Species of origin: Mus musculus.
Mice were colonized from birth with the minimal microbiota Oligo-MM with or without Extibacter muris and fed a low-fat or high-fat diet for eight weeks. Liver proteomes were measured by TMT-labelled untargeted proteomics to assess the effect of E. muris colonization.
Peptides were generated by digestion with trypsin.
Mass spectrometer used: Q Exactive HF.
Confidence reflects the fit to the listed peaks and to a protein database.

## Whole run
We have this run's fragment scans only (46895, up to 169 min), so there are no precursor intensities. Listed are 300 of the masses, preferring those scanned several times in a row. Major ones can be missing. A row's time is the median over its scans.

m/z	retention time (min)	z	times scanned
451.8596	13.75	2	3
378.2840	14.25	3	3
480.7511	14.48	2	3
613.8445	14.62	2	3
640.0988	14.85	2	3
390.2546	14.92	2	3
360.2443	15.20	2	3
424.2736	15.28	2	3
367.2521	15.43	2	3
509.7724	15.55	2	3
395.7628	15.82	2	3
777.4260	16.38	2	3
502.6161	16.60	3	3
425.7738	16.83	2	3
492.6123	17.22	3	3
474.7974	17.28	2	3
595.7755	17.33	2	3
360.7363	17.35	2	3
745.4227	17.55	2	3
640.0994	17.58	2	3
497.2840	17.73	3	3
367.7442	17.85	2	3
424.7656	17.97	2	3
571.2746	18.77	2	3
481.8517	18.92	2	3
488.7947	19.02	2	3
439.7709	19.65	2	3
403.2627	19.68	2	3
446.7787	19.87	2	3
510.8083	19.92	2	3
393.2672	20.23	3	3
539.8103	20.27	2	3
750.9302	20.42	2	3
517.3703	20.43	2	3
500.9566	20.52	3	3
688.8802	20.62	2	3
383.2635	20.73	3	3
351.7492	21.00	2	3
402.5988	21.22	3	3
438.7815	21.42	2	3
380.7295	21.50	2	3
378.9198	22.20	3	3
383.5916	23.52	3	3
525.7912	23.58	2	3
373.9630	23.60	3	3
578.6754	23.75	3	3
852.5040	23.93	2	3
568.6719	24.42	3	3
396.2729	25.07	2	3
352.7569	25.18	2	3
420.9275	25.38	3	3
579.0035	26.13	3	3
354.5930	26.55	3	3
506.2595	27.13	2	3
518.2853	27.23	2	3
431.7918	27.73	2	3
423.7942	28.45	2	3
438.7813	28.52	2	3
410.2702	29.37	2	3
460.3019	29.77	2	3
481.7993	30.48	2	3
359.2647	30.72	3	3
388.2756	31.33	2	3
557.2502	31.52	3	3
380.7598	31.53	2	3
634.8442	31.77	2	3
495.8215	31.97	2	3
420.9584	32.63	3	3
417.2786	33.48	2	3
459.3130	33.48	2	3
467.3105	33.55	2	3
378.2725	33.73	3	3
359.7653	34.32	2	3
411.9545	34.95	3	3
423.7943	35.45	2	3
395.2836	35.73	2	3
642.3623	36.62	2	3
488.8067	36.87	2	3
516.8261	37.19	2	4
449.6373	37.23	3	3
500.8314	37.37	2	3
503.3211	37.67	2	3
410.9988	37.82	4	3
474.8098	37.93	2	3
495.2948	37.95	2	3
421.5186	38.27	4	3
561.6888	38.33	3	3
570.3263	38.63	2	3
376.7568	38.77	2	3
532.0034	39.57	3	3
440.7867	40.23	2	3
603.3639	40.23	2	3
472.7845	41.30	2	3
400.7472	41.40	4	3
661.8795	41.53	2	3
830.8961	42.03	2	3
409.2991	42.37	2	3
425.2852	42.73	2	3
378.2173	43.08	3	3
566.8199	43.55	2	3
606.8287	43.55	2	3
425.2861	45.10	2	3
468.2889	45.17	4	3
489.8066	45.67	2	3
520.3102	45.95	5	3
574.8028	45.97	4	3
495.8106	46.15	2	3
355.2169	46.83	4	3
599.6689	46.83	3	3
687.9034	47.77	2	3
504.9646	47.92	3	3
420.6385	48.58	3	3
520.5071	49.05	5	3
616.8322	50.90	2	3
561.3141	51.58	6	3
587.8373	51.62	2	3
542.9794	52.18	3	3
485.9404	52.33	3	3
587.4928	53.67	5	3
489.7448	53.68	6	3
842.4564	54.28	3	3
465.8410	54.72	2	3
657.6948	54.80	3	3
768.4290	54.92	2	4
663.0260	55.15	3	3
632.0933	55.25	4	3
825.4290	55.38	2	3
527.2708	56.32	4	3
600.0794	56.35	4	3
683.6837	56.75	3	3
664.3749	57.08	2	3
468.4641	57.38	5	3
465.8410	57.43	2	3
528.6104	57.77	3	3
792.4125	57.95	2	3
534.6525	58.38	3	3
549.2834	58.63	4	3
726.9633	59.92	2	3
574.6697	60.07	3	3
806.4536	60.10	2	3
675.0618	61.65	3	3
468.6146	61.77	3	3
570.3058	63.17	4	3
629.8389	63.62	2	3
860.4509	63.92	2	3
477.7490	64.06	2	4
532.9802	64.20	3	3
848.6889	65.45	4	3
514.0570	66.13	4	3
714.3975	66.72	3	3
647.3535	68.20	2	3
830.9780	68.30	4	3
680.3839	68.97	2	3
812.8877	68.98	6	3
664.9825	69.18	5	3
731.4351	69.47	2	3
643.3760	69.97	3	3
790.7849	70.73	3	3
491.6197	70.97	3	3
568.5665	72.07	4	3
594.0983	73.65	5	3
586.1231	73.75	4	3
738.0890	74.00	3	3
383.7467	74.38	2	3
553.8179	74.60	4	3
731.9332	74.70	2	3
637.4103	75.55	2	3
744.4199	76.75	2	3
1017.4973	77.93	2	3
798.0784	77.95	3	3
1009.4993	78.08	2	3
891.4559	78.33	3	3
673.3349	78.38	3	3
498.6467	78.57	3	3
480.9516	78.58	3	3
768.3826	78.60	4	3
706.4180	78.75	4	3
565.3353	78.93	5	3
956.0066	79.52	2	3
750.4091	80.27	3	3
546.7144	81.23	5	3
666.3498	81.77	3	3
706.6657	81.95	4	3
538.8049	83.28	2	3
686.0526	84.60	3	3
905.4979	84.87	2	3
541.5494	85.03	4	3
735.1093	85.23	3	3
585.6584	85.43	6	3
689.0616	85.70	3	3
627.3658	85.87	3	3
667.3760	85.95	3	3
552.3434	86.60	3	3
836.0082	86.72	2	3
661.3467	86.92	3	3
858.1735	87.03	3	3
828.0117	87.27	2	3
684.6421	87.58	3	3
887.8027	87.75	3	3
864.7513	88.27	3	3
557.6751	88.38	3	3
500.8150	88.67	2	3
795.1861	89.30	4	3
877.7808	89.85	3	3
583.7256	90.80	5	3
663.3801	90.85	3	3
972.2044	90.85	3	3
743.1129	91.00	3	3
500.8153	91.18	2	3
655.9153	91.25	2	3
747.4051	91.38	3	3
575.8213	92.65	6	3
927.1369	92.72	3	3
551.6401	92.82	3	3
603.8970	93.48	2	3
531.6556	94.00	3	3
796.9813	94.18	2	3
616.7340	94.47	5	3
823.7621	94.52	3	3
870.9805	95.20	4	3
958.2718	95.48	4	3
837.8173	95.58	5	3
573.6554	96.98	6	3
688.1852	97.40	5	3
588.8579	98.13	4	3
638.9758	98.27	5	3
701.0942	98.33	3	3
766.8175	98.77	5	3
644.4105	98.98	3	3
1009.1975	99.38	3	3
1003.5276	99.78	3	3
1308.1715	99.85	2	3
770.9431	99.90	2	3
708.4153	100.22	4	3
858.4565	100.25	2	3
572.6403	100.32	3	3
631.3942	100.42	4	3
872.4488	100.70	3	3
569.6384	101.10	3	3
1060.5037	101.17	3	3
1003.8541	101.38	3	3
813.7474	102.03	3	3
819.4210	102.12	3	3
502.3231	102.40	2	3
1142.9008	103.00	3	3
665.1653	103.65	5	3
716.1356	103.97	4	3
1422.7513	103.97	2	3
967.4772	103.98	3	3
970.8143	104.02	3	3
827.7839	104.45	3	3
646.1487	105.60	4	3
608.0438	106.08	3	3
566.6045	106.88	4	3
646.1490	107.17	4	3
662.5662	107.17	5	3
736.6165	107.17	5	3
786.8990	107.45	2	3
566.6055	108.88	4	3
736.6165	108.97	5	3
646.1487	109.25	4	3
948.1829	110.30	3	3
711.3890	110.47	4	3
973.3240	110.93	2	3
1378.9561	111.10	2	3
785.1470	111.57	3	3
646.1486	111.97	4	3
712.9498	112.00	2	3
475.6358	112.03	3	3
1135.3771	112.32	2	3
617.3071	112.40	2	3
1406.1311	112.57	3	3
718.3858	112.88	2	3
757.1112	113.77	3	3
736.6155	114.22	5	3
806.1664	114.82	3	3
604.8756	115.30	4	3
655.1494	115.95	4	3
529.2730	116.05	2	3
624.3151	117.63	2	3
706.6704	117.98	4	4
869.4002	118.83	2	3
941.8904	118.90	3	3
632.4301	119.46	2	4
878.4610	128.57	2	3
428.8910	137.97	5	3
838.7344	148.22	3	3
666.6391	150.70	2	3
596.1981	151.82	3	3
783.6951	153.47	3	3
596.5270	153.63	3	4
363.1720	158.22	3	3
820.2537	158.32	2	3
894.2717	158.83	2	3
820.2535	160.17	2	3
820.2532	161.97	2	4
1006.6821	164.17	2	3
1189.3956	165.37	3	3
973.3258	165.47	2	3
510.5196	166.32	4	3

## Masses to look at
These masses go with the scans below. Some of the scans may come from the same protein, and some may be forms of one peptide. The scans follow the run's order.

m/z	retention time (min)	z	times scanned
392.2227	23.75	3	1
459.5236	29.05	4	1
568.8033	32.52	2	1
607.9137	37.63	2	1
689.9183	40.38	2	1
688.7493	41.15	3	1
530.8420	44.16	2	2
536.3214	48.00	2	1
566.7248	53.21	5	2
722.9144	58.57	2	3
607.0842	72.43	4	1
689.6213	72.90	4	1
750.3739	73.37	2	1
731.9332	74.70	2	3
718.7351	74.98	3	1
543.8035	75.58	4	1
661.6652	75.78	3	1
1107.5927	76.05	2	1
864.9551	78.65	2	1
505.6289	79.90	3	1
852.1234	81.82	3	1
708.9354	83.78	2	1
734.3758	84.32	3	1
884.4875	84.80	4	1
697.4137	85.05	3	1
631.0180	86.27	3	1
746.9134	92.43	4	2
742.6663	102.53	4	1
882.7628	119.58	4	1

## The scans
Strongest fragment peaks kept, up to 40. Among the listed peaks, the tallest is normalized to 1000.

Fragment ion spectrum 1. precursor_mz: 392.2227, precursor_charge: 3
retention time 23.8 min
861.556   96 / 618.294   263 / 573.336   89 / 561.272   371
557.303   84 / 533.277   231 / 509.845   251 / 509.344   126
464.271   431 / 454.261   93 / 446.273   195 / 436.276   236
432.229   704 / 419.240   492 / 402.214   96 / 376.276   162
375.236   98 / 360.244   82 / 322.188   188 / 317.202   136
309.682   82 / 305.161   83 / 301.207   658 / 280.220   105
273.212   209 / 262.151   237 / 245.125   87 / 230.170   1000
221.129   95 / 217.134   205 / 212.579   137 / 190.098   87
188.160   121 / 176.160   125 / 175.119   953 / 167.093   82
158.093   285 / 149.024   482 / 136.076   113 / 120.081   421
Ions assigned: 175.119: y1 +R, 262.151: y2 +S, 375.236: y3 +L, 446.273: y4 +A, 301.207: b1 +(+229.16)-A, 464.271: b2 +Y, 158.093: y1-NH3, 245.125: y2-NH3, 557.303: y5-NH3, 273.212: a1, 436.276: a2, 573.336: a3, 136.076: immonium Y, 230.170: whole tag
Sequences that fit:
#1 (+229.16)-AYHQALSR - 99%

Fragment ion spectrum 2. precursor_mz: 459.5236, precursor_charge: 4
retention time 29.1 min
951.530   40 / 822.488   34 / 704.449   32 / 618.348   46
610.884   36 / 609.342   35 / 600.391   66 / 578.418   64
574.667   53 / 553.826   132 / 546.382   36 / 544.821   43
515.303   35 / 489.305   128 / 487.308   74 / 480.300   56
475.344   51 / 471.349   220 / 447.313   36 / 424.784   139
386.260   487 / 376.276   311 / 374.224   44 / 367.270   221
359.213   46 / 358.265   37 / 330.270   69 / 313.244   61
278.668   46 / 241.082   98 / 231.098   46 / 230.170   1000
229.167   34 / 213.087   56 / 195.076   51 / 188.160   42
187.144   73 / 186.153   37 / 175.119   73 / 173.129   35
Ions assigned: 376.276: y1 +K(+229.16), 367.270: y2++ +K(+229.16), 424.784: y3++ +D, 489.305: y4++ +E, 553.826: y5++ +E, 618.348: y6++ +E, 574.667: y8+++ +K(+229.16)E, 471.349: b2 +LK(+229.16), 600.391: b3 +E, 358.265: y1-H2O, 480.300: y4-H2O++, 544.821: y5-H2O++, 609.342: y6-H2O++, 230.170: whole tag
Sequences that fit:
#1 LK(+229.16)EEEEDK(+229.16)K(+229.16) - 99%

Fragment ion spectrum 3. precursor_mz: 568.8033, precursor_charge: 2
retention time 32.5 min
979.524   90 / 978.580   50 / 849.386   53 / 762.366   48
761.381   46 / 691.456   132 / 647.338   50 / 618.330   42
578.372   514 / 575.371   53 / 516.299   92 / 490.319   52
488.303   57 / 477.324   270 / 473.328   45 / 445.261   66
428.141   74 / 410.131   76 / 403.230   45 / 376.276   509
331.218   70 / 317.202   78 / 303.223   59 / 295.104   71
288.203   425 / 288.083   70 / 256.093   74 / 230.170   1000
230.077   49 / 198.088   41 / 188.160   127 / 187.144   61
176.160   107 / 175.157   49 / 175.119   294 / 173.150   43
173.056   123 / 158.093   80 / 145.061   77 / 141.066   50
Ions assigned: 376.276: y1 +K(+229.16), 477.324: y2 +T, 578.372: y3 +T, 691.456: y4 +I, 173.056: b2 +DG, 288.083: b3 +D, 428.141: b5-H2O, 145.061: a2, 230.077: internal GDG, 230.170: whole tag
Sequences that fit:
#1 DGDGTITTK(+229.16) - 99%

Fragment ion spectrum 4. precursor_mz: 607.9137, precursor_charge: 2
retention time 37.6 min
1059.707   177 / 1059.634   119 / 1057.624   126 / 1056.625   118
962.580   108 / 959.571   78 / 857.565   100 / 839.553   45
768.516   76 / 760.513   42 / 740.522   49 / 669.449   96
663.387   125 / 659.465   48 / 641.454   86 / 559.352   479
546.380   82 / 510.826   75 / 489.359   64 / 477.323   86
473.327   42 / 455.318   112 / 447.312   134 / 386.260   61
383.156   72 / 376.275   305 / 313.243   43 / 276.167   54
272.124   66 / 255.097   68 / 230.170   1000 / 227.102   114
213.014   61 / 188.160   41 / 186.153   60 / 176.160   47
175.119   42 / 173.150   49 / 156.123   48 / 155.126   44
Ions assigned: 376.275: y1 +K(+229.16), 447.312: y2 +A, 546.380: y3 +V, 659.465: y4 +L, 760.513: y5 +T, 857.565: y6 +P, 455.318: b2 +K(+229.16)P, 669.449: b4 +TL, 768.516: b5 +V, 839.553: b6 +A, 641.454: y4-H2O, 740.522: a5, 230.170: whole tag
Sequences that fit:
#1 K(+229.16)PTLVAK(+229.16) - 95%

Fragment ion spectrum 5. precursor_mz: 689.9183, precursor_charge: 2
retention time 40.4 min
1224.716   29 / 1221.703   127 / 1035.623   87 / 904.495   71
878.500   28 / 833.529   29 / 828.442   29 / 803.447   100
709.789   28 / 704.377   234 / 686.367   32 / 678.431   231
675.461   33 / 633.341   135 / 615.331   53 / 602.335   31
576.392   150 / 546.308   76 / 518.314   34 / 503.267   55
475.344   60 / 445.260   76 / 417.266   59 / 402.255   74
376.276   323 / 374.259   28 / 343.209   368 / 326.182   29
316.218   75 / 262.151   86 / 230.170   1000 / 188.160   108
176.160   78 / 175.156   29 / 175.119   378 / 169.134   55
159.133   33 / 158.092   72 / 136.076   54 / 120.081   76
Ions assigned: 376.276: y1 +K(+229.16), 475.344: y2 +V, 576.392: y3 +T, 675.461: y4 +V, 833.529: y6 +SA, 417.266: y6++, 1035.623: y8 +TT, 518.314: y8++, 445.260: b2 +(+229.16)-NT, 546.308: b3 +T, 633.341: b4 +S, 704.377: b5 +A, 803.447: b6 +V, 904.495: b7 +T, 615.331: b4-H2O, 686.367: b5-H2O, 316.218: a1, 230.170: whole tag
Sequences that fit:
#1 (+229.16)-NTTSAVTVK(+229.16) - 99%

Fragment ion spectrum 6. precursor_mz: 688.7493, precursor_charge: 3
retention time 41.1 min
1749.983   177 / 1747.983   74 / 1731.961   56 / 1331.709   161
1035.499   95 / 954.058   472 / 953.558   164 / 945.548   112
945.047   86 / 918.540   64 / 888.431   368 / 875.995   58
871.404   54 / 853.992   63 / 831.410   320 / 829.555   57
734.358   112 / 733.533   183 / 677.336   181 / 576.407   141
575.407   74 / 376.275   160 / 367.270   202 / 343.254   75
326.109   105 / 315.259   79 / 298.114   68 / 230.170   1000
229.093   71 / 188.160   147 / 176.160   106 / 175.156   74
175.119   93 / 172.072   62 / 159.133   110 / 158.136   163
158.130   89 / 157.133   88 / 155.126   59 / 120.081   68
Against scan 2, the neutral mass is about 229.16 Da heavier. Shared peaks include that scan's y1 and y2++. Moved by the same mass: that scan's b3 to 829.555.
Ions assigned: 376.275: y1 +K(+229.16), 733.533: y2 +K(+229.16), 367.270: y2++, 343.254: b1 +(+229.16)-L, 829.555: b3 +K(+229.16)E, 1331.709: b7, 315.259: a1, 230.170: whole tag
Sequences that fit:
#1 (+229.16)-LK(+229.16)EEEEDK(+229.16)K(+229.16) - 99%

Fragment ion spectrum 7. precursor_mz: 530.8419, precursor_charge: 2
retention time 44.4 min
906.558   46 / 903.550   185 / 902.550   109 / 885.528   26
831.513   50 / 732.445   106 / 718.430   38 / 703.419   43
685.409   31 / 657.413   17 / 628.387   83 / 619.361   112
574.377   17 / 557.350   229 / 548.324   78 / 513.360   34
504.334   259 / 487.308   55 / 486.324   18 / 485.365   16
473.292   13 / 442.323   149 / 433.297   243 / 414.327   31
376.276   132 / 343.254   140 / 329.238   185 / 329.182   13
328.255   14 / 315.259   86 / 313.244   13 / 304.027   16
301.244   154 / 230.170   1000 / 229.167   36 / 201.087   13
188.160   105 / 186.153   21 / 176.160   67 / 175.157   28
Ions assigned: -
Sequences that fit: no confident match

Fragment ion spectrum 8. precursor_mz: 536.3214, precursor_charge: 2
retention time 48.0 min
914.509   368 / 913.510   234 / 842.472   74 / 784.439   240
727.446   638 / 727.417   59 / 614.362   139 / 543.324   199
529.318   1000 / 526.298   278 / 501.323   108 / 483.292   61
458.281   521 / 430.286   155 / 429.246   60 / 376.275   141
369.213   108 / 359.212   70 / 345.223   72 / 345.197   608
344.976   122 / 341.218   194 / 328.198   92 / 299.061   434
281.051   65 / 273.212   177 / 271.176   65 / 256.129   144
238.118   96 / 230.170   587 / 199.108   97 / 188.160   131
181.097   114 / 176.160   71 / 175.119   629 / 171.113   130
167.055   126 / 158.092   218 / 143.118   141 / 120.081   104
Ions assigned: 175.119: y1 +R, 345.223: y3 +GI, 543.324: y5 +PT, 614.362: y6 +A, 727.446: y7 +L, 345.197: b1 +(+229.16)-D, 458.281: b2 +L, 529.318: b3 +A, 727.417: b5 +PT, 784.439: b6 +G, 158.092: y1-NH3, 271.176: y2-NH3, 328.198: y3-NH3, 429.246: y4-NH3, 526.298: y5-NH3, 430.286: a2, 501.323: a3, 143.118: internal GI-CO, 171.113: internal GI, 181.097: internal PT-H2O, 199.108: internal PT, 238.118: internal PTG-H2O, 256.129: internal PTG, 369.213: internal PTGI, 230.170: whole tag
Sequences that fit:
#1 (+229.16)-DLAPTGIR - 99%

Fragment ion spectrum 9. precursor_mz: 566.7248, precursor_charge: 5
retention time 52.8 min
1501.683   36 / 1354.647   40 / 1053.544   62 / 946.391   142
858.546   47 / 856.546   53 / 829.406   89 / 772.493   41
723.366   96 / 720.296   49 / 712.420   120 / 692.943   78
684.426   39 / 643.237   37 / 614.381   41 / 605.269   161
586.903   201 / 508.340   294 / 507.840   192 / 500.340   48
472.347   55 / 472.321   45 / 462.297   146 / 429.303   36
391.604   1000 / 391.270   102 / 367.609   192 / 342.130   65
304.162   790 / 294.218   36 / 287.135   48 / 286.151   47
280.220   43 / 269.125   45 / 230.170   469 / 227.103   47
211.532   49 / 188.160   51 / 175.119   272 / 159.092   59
Ions assigned: 175.119: y1 +R, 304.162: y2 +E, 605.269: y4 +WD, 720.296: y5 +D, 946.391: y7 +PE, 723.366: y10++ +AAK(+229.16), 829.406: y12++ +PD, 294.218: b1++ +(+229.16)-K(+229.16), 586.903: b4++ +IK(+229.16)D, 391.604: b4+++, 692.943: b6++ +PD, 462.297: b6+++, 286.151: y2-H2O, 287.135: y2-NH3, 684.426: b6-NH3++, 227.103: internal PE, 342.130: internal PED, 429.303: internal AK(+229.16), 500.340: internal AAK(+229.16), 643.237: internal PEDWD, 712.420: internal PDAAK(+229.16), 159.092: immonium W, 230.170: whole tag
Sequences that fit:
#1 (+229.16)-K(+229.16)IK(+229.16)DPDAAK(+229.16)PEDWDER - 99%

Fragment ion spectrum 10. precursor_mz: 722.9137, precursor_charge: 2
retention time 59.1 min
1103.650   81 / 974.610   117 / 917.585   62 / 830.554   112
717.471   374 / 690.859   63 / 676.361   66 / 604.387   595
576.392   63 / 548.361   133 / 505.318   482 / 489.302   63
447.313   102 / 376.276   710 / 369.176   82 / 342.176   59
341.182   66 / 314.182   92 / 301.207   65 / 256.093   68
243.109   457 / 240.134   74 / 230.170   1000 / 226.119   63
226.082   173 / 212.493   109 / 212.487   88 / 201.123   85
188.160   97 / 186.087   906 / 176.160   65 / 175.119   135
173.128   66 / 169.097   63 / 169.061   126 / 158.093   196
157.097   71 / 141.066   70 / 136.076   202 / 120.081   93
Ions assigned: 376.276: y1 +K(+229.16), 505.318: y2 +E, 604.387: y3 +V, 717.471: y4 +I, 830.554: y5 +L, 917.585: y6 +S, 974.610: y7 +G, 1103.650: y8 +E, 186.087: b2 +NA, 243.109: b3 +G, 342.176: b4 +V, 169.061: b2-NH3, 226.082: b3-NH3, 158.093: a2, 314.182: a4, 157.097: internal GV, 173.128: internal SL-CO, 201.123: internal SL, 230.170: whole tag
Sequences that fit:
#1 NAGVEGSLIVEK(+229.16) - 99%

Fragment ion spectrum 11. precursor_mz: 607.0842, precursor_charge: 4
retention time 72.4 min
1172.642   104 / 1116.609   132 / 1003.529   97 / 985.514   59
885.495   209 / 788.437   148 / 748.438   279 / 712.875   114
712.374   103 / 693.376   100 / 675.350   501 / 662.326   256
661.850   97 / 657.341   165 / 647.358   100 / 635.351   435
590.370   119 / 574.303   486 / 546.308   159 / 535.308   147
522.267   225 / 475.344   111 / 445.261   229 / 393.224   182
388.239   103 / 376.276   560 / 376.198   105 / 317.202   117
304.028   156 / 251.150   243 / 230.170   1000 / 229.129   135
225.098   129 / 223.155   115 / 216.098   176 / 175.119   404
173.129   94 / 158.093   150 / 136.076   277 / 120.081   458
Ions assigned: 175.119: y1 +R, 393.224: y3 +FA, 522.267: y4 +E, 635.351: y5 +I, 748.438: y6 +L, 885.495: y7 +H, 1172.642: y10 +STV, 317.202: b1 +(+229.16)-S, 445.261: b2 +Q, 574.303: b3 +E, 675.350: b4 +T, 788.437: b5 +I, 1003.529: b7 +SQ, 1116.609: b8 +L, 158.093: y1-NH3, 229.129: y2-NH3, 376.198: y3-NH3, 657.341: b4-H2O, 985.514: b7-H2O, 661.850: b10-H2O++, 712.374: b11-H2O++, 546.308: a3, 647.358: a4, 216.098: internal SQ, 223.155: internal LH-CO, 225.098: internal HS, 251.150: internal LH, 120.081: immonium F, 230.170: whole tag, 712.875: b11-H2O++ isotope
Sequences that fit:
#1 (+229.16)-SQETISQLHSTVHLIEFAR - 99%

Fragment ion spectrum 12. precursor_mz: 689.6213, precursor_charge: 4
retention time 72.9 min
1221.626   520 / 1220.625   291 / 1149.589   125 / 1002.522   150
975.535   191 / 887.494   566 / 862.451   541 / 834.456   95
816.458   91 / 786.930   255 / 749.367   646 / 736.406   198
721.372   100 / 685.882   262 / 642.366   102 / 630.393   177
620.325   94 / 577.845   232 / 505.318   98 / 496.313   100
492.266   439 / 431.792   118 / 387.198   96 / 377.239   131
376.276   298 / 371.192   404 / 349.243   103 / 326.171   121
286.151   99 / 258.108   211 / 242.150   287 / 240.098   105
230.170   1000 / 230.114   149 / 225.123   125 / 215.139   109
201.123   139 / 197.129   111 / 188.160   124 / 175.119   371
Ions assigned: 376.276: y1 +K(+229.16), 505.318: y2 +E, 431.792: y3++ +K(+229.16), 496.313: y4++ +E, 577.845: y5++ +Y, 642.366: y6++ +E, 685.882: y7++ +S, 736.406: y8++ +T, 786.930: y9++ +T, 242.150: b2 +IQ, 371.192: b3 +E, 225.123: b2-NH3, 230.170: whole tag
Sequences that fit:
#1 IQEITEQLDITTSEYEK(+229.16)EK(+229.16) - 99%

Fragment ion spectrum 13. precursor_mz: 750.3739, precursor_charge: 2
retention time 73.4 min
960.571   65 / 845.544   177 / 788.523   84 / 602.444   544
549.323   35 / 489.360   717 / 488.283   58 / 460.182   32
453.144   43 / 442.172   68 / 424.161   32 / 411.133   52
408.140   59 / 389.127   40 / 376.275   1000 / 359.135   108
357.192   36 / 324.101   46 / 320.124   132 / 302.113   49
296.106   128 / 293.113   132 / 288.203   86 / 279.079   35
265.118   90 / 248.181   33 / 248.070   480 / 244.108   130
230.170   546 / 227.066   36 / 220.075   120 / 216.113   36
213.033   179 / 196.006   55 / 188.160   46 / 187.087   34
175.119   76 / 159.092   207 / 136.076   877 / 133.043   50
Ions assigned: 376.275: y1 +K(+229.16), 489.360: y2 +I, 602.444: y3 +L, 788.523: y4 +W, 845.544: y5 +G, 960.571: y6 +D, 248.070: b2 +SC(+57.02), 411.133: b3 +Y, 220.075: a2, 216.113: internal GW-CO, 244.108: internal GW, 265.118: internal YE-CO, 293.113: internal YE, 296.106: internal C(+57.02)Y-CO, 324.101: internal C(+57.02)Y, 357.192: internal GWL, 359.135: internal DGW, 408.140: internal YED, 453.144: internal C(+57.02)YE, 133.043: immonium C(cam), 136.076: immonium Y, 159.092: immonium W, 230.170: whole tag
Sequences that fit:
#1 SC(+57.02)YEDGWLIK(+229.16) - 99%

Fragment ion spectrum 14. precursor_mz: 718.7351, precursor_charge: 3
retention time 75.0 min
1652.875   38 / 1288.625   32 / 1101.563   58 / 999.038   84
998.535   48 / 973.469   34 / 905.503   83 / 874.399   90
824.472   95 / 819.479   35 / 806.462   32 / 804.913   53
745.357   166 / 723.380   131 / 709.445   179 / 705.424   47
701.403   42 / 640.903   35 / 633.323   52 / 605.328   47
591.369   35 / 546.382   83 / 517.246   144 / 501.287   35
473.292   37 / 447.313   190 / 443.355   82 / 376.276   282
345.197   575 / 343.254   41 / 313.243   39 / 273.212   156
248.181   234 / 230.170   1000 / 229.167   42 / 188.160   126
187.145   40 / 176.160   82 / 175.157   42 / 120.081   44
Ions assigned: 376.276: y1 +K(+229.16), 447.313: y2 +A, 546.382: y3 +V, 709.445: y4 +Y, 824.472: y5 +D, 591.369: y6++ +K(+229.16), 640.903: y7++ +V, 705.424: y8++ +E, 819.479: y10++ +LD, 905.503: y12++ +GD, 345.197: b1 +(+229.16)-N(+0.98), 517.246: b3 +GD, 745.357: b5 +LD, 874.399: b6 +E, 973.469: b7 +V, 723.380: b9++ +K(+229.16)D, 804.913: b10++ +Y, 806.462: y5-H2O, 473.292: internal K(+229.16)D, 701.403: internal DEVK(+229.16), 230.170: whole tag
Sequences that fit:
#1 (+229.16)-N(+0.98)GDLDEVK(+229.16)DYVAK(+229.16) - 99%

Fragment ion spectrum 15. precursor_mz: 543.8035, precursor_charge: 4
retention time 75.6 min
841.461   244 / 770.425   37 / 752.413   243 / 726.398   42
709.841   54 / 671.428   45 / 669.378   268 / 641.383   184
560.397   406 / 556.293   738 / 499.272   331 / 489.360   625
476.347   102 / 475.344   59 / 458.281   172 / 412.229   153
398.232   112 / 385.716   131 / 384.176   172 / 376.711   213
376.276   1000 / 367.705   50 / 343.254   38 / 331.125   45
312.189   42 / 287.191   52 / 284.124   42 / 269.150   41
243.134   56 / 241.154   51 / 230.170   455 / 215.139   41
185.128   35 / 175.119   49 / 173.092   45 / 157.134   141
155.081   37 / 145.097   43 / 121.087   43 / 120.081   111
Ions assigned: 376.276: y1 +K(+229.16), 489.360: y2 +I, 560.397: y3 +A, 752.413: y12++, 287.191: b1 +(+229.16)-G, 499.272: b3 +PD, 556.293: b4 +G, 669.378: b5 +L, 770.425: b6 +T, 841.461: b7 +A, 671.428: y4-NH3, 641.383: a5, 145.097: internal TA-CO, 155.081: internal TA-H2O, 157.134: internal AL-CO, 173.092: internal TA, 185.128: internal AL, 215.139: internal LT, 243.134: internal LE, 331.125: internal TDN, 230.170: whole tag
Sequences that fit:
#1 (+229.16)-GPDGLTALEATDNQAIK(+229.16) - 99%

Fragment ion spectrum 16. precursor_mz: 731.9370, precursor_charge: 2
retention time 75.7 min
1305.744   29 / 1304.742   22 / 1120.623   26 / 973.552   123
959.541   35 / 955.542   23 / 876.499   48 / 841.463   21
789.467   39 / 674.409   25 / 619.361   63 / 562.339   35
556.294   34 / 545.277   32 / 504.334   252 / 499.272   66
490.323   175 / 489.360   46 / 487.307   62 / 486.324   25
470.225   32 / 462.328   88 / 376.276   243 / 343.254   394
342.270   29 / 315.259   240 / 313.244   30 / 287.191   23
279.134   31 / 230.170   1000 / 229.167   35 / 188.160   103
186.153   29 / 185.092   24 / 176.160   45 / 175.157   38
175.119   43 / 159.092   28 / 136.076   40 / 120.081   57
Ions assigned: 376.276: y1 +K(+229.16), 504.334: y2 +Q, 619.361: y3 +D, 789.467: y5 +GL, 876.499: y6 +S, 973.552: y7 +P, 1120.623: y8 +F, 343.254: b1 +(+229.16)-L, 490.323: b2 +F, 674.409: b4 +PS, 959.541: b7 +GLD, 486.324: y2-H2O, 487.307: y2-NH3, 955.542: y7-H2O, 315.259: a1, 462.328: a2, 185.092: internal PS, 470.225: internal PSGLD, 120.081: immonium F, 230.170: whole tag
Sequences that fit:
#1 (+229.16)-LFPSGLDQK(+229.16) - 99%

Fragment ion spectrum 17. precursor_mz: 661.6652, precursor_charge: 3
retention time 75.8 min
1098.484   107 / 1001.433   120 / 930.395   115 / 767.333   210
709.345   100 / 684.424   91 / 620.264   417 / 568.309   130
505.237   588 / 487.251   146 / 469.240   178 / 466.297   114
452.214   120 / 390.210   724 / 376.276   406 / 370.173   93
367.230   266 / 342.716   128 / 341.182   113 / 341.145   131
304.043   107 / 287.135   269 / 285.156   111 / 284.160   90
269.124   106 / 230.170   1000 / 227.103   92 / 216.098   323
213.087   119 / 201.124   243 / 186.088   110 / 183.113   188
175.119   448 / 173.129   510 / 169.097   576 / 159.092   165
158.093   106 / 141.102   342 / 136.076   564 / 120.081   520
Ions assigned: -
Sequences that fit: none found

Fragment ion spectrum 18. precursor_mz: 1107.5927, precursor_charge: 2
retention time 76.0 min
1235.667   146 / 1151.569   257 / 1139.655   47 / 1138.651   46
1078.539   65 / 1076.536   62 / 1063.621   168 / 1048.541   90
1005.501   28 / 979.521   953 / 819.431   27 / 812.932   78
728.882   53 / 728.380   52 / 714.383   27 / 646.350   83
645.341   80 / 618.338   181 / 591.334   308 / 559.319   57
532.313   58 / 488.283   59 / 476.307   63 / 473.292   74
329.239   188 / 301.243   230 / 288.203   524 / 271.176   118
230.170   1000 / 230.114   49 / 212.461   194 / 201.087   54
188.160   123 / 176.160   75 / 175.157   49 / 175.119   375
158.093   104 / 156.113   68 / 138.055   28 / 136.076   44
Ions assigned: -
Sequences that fit: no peptide assigned

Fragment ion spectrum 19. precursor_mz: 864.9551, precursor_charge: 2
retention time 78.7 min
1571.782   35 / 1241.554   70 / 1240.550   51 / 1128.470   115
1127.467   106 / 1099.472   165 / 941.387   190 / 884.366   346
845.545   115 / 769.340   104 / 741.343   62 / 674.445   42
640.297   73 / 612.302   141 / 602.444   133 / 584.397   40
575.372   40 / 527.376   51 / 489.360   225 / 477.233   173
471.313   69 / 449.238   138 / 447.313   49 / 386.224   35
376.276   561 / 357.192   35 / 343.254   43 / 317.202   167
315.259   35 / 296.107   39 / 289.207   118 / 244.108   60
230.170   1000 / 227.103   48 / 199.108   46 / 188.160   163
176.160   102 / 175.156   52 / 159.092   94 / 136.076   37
Relative to scan 13, this peptide measures about 229.16 Da heavier. Recurring here: scan 13's y1, y2, y3 and y5. Shifted by that mass: that scan's b2 to 477.233, b3 to 640.297.
Ions assigned: 376.276: y1 +K(+229.16), 489.360: y2 +I, 602.444: y3 +L, 845.545: y5 +GW, 317.202: b1 +(+229.16)-S, 477.233: b2 +C(+57.02), 640.297: b3 +Y, 769.340: b4 +E, 884.366: b5 +D, 941.387: b6 +G, 1127.467: b7 +W, 1240.550: b8 +L, 289.207: a1, 449.238: a2, 612.302: a3, 741.343: a4, 1099.472: a7, 244.108: internal GW, 357.192: internal GWL, 136.076: immonium Y, 159.092: immonium W, 230.170: whole tag, 1128.470: b7 isotope, 1241.554: b8 isotope
Sequences that fit:
#1 (+229.16)-SC(+57.02)YEDGWLIK(+229.16) - 99%

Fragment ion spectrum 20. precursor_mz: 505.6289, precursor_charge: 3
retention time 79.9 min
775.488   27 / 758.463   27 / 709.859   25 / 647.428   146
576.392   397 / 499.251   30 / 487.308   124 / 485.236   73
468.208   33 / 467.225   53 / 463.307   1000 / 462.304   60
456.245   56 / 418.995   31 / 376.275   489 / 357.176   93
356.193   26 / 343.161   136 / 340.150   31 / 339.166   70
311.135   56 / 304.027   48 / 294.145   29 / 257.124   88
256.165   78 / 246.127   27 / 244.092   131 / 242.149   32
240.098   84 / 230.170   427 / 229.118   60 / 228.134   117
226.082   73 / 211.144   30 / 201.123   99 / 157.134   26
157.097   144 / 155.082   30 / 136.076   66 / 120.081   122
Ions assigned: 376.275: y1 +K(+229.16), 463.307: y2 +S, 576.392: y3 +I, 647.428: y4 +A, 775.488: y5 +Q, 157.097: b2 +GV, 256.165: b3 +V, 499.251: b5 +QD, 758.463: y5-NH3, 201.123: internal IS, 228.134: internal VQ, 229.118: internal DL, 242.149: internal LQ, 244.092: internal QD, 257.124: internal QQ, 343.161: internal VQD, 357.176: internal QDL, 456.245: internal VQDL, 485.236: internal QDLQ, 230.170: whole tag
Sequences that fit:
#1 GVVQDLQQAISK(+229.16) - 99%

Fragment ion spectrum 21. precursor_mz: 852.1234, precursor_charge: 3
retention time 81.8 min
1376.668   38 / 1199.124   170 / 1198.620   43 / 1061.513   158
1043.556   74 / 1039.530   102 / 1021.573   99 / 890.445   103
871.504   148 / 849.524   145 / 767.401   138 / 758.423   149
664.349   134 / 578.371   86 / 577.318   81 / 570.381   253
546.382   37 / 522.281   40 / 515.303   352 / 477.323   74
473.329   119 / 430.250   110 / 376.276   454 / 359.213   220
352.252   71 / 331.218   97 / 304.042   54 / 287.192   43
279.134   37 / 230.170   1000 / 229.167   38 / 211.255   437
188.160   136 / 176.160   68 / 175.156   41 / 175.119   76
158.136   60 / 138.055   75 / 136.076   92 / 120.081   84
Relative to scan 3, this peptide measures about 1417.76 Da heavier. The peaks in common include that scan's y1, y2 and y3.
Ions assigned: 376.276: y1 +K(+229.16), 477.323: y2 +T, 578.371: y3 +T, 849.524: y6 +GTI, 1021.573: y8 +GD, 758.423: y10++ +K(+229.16)D(+21.98), 359.213: b1 +(+229.16)-E, 430.250: b2 +A, 577.318: b3 +F, 664.349: b4 +S, 1039.530: b7 +LFD, 767.401: b9++ +K(+229.16)D(+21.98), 331.218: a1, 120.081: immonium F, 230.170: whole tag
Sequences that fit:
#1 (+229.16)-EAFSLFDK(+229.16)DGDGTITTK(+229.16) with a sodium ion in place of a proton (+21.982 Da); the site is not settled - 90%

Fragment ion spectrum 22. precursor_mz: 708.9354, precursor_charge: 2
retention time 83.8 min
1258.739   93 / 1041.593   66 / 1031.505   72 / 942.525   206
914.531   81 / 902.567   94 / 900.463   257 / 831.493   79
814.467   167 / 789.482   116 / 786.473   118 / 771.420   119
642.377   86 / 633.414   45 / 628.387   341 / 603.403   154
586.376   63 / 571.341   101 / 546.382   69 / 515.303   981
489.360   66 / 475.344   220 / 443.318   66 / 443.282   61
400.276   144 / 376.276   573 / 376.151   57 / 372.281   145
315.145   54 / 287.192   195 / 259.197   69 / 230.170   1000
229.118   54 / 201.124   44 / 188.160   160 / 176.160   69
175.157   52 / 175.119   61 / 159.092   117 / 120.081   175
Ions assigned: 376.276: y1 +K(+229.16), 475.344: y2 +V, 603.403: y3 +Q, 789.482: y4 +W, 902.567: y5 +L, 287.192: b1 +(+229.16)-G, 400.276: b2 +L, 515.303: b3 +D, 628.387: b4 +L, 814.467: b5 +W, 942.525: b6 +Q, 1041.593: b7 +V, 586.376: y3-NH3, 259.197: a1, 372.281: a2, 786.473: a5, 914.531: a6, 201.124: internal LD-CO, 229.118: internal LD, 315.145: internal WQ, 159.092: immonium W, 230.170: whole tag
Sequences that fit:
#1 (+229.16)-GLDLWQVK(+229.16) - 99%

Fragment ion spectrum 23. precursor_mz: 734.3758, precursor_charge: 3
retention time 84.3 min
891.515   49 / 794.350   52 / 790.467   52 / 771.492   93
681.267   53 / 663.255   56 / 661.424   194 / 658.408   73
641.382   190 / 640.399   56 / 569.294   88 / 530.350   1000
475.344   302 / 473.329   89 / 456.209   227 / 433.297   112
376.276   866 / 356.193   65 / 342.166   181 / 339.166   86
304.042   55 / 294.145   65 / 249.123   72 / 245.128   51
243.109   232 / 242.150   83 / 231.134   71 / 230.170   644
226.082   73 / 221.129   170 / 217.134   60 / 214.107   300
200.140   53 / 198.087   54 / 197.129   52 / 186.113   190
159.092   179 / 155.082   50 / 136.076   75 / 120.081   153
Ions assigned: 376.276: y1 +K(+229.16), 475.344: y2 +V, 661.424: y3 +W, 790.467: y4 +E, 891.515: y5 +T, 249.123: b2 +TF, 681.267: b7, 794.350: b8 +I, 663.255: b7-H2O, 221.129: a2, 120.081: immonium F, 159.092: immonium W, 230.170: whole tag
Sequences that fit:
#1 TFGC(+57.02)GSAIASSSLATEWVK(+229.16) - 90%

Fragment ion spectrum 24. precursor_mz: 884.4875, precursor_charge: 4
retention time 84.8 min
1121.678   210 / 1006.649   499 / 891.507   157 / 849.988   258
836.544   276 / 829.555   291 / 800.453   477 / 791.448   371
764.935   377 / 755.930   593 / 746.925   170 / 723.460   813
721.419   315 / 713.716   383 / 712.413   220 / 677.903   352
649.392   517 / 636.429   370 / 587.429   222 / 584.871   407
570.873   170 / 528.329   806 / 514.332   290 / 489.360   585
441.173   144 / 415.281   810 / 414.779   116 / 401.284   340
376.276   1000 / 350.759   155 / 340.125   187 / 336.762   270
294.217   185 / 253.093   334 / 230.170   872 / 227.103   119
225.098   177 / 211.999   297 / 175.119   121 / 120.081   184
Ions assigned: 376.276: y1 +K(+229.16), 489.360: y2 +I, 636.429: y3 +F, 723.460: y4 +S, 836.544: y5 +I, 1006.649: y7 +GL, 1121.678: y8 +N(+0.98), 587.429: b1 +(+229.16)-K(+229.16), 294.217: b1++, 350.759: b2++ +I, 829.555: b3 +E, 415.281: b3++, 528.329: b5++ +PE, 584.871: b6++ +L, 649.392: b7++ +E, 677.903: b8++ +G, 721.419: b9++ +S, 764.935: b10++ +S, 800.453: b11++ +A, 849.988: b12++ +V, 713.716: b16+++, 712.413: b9-H2O++, 755.930: b10-H2O++, 791.448: b11-H2O++, 891.507: b13-H2O++, 225.098: internal SH, 227.103: internal EP, 253.093: internal HD, 340.125: internal SHD, 441.173: internal TSHD, 120.081: immonium F, 230.170: whole tag
Sequences that fit:
#1 (+229.16)-K(+229.16)IEPELEGSSAVTSHDSSTN(+0.98)GLISFIK(+229.16) - 90%
#2 (+229.16)-K(+229.16)IEPELEGSSAVTSHDSSTNGLISFIK(+229.16) picked at isotope +1 - 10%

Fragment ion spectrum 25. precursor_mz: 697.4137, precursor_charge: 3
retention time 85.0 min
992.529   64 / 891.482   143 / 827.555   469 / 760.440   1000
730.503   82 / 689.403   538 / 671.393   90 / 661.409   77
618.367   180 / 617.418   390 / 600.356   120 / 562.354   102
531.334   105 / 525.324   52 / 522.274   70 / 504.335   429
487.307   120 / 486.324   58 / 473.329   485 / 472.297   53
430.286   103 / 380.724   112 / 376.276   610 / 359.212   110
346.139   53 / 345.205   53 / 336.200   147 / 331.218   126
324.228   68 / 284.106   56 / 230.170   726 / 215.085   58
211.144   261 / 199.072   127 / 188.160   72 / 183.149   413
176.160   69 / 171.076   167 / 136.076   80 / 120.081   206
Ions assigned: 376.276: y1 +K(+229.16), 504.335: y2 +Q, 617.418: y3 +I, 730.503: y4 +I, 827.555: y5 +P, 331.218: b1 +(+229.16)-T, 430.286: b2 +V, 531.334: b3 +T, 618.367: b4 +S, 689.403: b5 +A, 760.440: b6 +A, 891.482: b7 +M, 992.529: b8 +T, 486.324: y2-H2O, 487.307: y2-NH3, 600.356: b4-H2O, 671.393: b5-H2O, 661.409: a5, 183.149: internal LP-CO, 211.144: internal LP, 324.228: internal LPI, 230.170: whole tag
Sequences that fit:
#1 (+229.16)-TVTSAAMTSALPIIQK(+229.16) - 99%

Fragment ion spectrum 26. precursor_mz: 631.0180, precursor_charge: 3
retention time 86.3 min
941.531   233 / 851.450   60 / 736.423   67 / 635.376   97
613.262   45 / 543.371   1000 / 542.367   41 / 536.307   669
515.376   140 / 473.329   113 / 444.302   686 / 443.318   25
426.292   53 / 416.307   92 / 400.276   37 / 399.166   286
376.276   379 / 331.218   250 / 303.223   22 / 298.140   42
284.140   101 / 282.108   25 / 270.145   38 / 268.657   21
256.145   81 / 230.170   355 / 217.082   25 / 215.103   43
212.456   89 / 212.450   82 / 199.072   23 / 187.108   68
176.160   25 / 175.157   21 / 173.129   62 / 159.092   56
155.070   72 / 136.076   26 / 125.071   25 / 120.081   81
Ions assigned: 376.276: y1 +K(+229.16), 536.307: y2 +C(+57.02), 268.657: y2++, 635.376: y3 +V, 736.423: y4 +T, 851.450: y5 +D, 331.218: b1 +(+229.16)-T, 444.302: b2 +I, 543.371: b3 +V, 941.531: b6 +PWD, 426.292: b2-H2O, 303.223: a1, 416.307: a2, 515.376: a3, 187.108: internal DV-CO, 199.072: internal DT-H2O, 215.103: internal DV, 217.082: internal DT, 256.145: internal PW-CO, 284.140: internal PW, 399.166: internal PWD, 613.262: internal PWDVD, 159.092: immonium W, 230.170: whole tag
Sequences that fit:
#1 (+229.16)-TIVPWDVDTVC(+57.02)K(+229.16) - 99%

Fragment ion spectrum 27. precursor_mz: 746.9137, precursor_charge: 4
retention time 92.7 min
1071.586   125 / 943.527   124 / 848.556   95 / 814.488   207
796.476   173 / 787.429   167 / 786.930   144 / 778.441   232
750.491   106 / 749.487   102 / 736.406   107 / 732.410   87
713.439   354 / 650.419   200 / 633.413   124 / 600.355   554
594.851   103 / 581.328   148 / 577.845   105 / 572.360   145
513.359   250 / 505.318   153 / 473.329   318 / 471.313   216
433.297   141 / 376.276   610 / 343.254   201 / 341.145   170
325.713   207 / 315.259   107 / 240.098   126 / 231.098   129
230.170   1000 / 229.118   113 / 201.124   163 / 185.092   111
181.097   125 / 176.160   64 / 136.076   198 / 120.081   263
Compared with scan 12, the neutral mass is about 229.17 Da heavier. The peaks in common include that scan's y1, y2, y5++, y8++ and y9++. Moved by the same mass: that scan's b2 to 471.313, b3 to 600.355.
Ions assigned: 376.276: y1 +K(+229.16), 505.318: y2 +E, 577.845: y5++ +YEK(+229.16), 736.406: y8++ +TSE, 786.930: y9++ +T, 343.254: b1 +(+229.16)-I, 471.313: b2 +Q, 600.355: b3 +E, 713.439: b4 +I, 814.488: b5 +T, 943.527: b6 +E, 1071.586: b7 +Q, 796.476: b5-H2O, 315.259: a1, 572.360: a3, 201.124: internal LD-CO, 229.118: internal LD, 231.098: internal TE, 136.076: immonium Y, 230.170: whole tag, 787.429: y9++ isotope
Sequences that fit:
#1 (+229.16)-IQEITEQLDITTSEYEK(+229.16)EK(+229.16) - 99%

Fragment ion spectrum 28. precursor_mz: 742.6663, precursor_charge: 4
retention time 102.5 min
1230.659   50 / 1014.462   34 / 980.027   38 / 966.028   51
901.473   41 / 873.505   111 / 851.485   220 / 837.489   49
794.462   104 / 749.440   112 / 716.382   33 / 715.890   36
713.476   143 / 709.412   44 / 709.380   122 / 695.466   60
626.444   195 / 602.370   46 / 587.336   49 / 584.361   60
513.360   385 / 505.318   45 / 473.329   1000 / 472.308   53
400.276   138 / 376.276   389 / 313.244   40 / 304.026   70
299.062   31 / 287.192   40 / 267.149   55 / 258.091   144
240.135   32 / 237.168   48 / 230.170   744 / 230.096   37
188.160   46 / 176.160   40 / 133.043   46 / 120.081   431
Ions assigned: 376.276: y1 +K(+229.16), 473.329: y2 +P, 237.168: y2++, 602.370: y3 +E, 749.440: y4 +F, 287.192: b1 +(+229.16)-G, 400.276: b2 +L, 513.360: b3 +L, 626.444: b4 +L, 713.476: b5 +S, 873.505: b6 +C(+57.02), 1230.659: b9 +IED, 794.462: b10++ +K(+229.16), 851.485: b11++ +N, 980.027: b13++ +PC(+57.02), 584.361: y3-H2O, 695.466: b5-H2O, 230.096: internal PC(+57.02)-CO, 258.091: internal PC(+57.02), 472.308: internal K(+229.16)N, 587.336: internal DK(+229.16)N, 716.382: internal EDK(+229.16)N, 120.081: immonium F, 133.043: immonium C(cam), 230.170: whole tag
Sequences that fit:
#1 (+229.16)-GLLLSC(+57.02)IEDK(+229.16)NPC(+57.02)IFFEPK(+229.16) - 99%

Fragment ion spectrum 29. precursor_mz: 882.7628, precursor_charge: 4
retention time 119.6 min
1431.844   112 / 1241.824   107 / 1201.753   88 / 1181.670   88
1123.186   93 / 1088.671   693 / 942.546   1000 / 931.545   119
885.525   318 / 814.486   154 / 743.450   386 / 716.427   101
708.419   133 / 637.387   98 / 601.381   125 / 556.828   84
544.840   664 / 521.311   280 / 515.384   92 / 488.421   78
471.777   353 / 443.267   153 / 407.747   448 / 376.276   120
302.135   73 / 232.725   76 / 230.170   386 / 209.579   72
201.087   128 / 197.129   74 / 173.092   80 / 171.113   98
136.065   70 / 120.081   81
Ions assigned: 376.276: y1 +K(+229.16), 1088.671: y5, 544.840: y5++, 1201.753: y6 +I, 601.381: y6++, 1431.844: y8 +TE, 716.427: y8++, 743.450: b5, 814.486: b6 +A, 885.525: b7 +A, 942.546: b8 +G, 1181.670: b11-H2O, 171.113: internal VA, 173.092: internal TA, 201.087: internal AE, 302.135: internal TAE, 230.170: whole tag
Sequences that fit:
#1 (+229.16)-TALLDAAGVASLLTTAEAVVTEIPK(+229.16)EEK(+229.16) - 90%

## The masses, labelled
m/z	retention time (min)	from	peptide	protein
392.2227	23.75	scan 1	(+229.16)-AYHQALSR	Plin2
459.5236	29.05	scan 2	LK(+229.16)EEEEDK(+229.16)K(+229.16)	Calr
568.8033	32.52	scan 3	DGDGTITTK(+229.16)	Calm1
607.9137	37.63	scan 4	K(+229.16)PTLVAK(+229.16)	Eef1d
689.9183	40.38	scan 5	(+229.16)-NTTSAVTVK(+229.16)	Rpl37a
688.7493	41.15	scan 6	(+229.16)-LK(+229.16)EEEEDK(+229.16)K(+229.16)	Calr
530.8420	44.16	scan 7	unlabelled	-
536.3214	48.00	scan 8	(+229.16)-DLAPTGIR	Hsd17b10
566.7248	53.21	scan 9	(+229.16)-K(+229.16)IK(+229.16)DPDAAK(+229.16)PEDWDER	Calr
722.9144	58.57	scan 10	NAGVEGSLIVEK(+229.16)	Hspd1
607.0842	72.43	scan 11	(+229.16)-SQETISQLHSTVHLIEFAR	Plin2
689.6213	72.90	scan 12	IQEITEQLDITTSEYEK(+229.16)EK(+229.16)	Hspd1
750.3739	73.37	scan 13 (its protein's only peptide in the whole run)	SC(+57.02)YEDGWLIK(+229.16)	Gcsh (rests on one peptide)
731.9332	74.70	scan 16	(+229.16)-LFPSGLDQK(+229.16)	Calr
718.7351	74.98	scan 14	(+229.16)-N(+0.98)GDLDEVK(+229.16)DYVAK(+229.16)	Mtpn
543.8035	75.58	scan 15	(+229.16)-GPDGLTALEATDNQAIK(+229.16)	Mtpn
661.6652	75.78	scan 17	unlabelled	-
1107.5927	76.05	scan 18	unlabelled	-
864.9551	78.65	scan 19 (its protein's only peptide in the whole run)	(+229.16)-SC(+57.02)YEDGWLIK(+229.16)	Gcsh (rests on one peptide)
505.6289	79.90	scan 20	GVVQDLQQAISK(+229.16)	Eef1d
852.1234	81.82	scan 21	(+229.16)-EAFSLFDK(+229.16)DGDGTITTK(+229.16) + a sodium ion in place of a proton (+21.982 Da) (site open)	Calm1
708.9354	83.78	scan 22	(+229.16)-GLDLWQVK(+229.16)	Calr
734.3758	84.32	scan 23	TFGC(+57.02)GSAIASSSLATEWVK(+229.16)	Iscu
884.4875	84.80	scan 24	(+229.16)-K(+229.16)IEPELEGSSAVTSHDSSTN(+0.98)GLISFIK(+229.16)	Gpi
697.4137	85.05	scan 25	(+229.16)-TVTSAAMTSALPIIQK(+229.16)	Plin2
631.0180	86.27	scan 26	(+229.16)-TIVPWDVDTVC(+57.02)K(+229.16)	Bckdhb
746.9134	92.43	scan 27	(+229.16)-IQEITEQLDITTSEYEK(+229.16)EK(+229.16)	Hspd1
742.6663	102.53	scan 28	(+229.16)-GLLLSC(+57.02)IEDK(+229.16)NPC(+57.02)IFFEPK(+229.16)	Bckdhb
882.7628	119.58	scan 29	(+229.16)-TALLDAAGVASLLTTAEAVVTEIPK(+229.16)EEK(+229.16)	Hspd1

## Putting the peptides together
- Scans 1, 11 and 25: 3 peptides of Perilipin-2 (Plin2, P43883). These scans cover residues 56-71, 229-236 and 244-262 of its 425 residues.
- Scans 2, 6, 9, 16 and 22: 4 peptides of Calreticulin (Calr, P14211). These scans cover residues 112-120, 207-222, 315-322 and 367-375 of its 416 residues.
- Scans 3 and 21: 2 peptides of Calmodulin-1 (Calm1, P0DP26). These scans cover residues 15-31 of its 149 residues.
- Scans 4 and 20: 2 peptides of Elongation factor 1-delta (Eef1d, P57776). These scans cover residues 96-107 and 189-195 of its 281 residues.
- Scans 10, 12, 27 and 29: 3 peptides of 60 kDa heat shock protein, mitochondrial (Hspd1, P63038). These scans cover residues 371-389, 482-493 and 527-554 of its 573 residues.
- Scans 14 and 15: 2 peptides of Myotrophin (Mtpn, P62774). These scans cover residues 12-24 and 98-114 of its 118 residues.
- Scans 26 and 28: 2 peptides of 2-oxoisovalerate dehydrogenase subunit beta, mitochondrial (Bckdhb, Q6P3A8). These scans cover residues 221-239 and 304-315 of its 390 residues.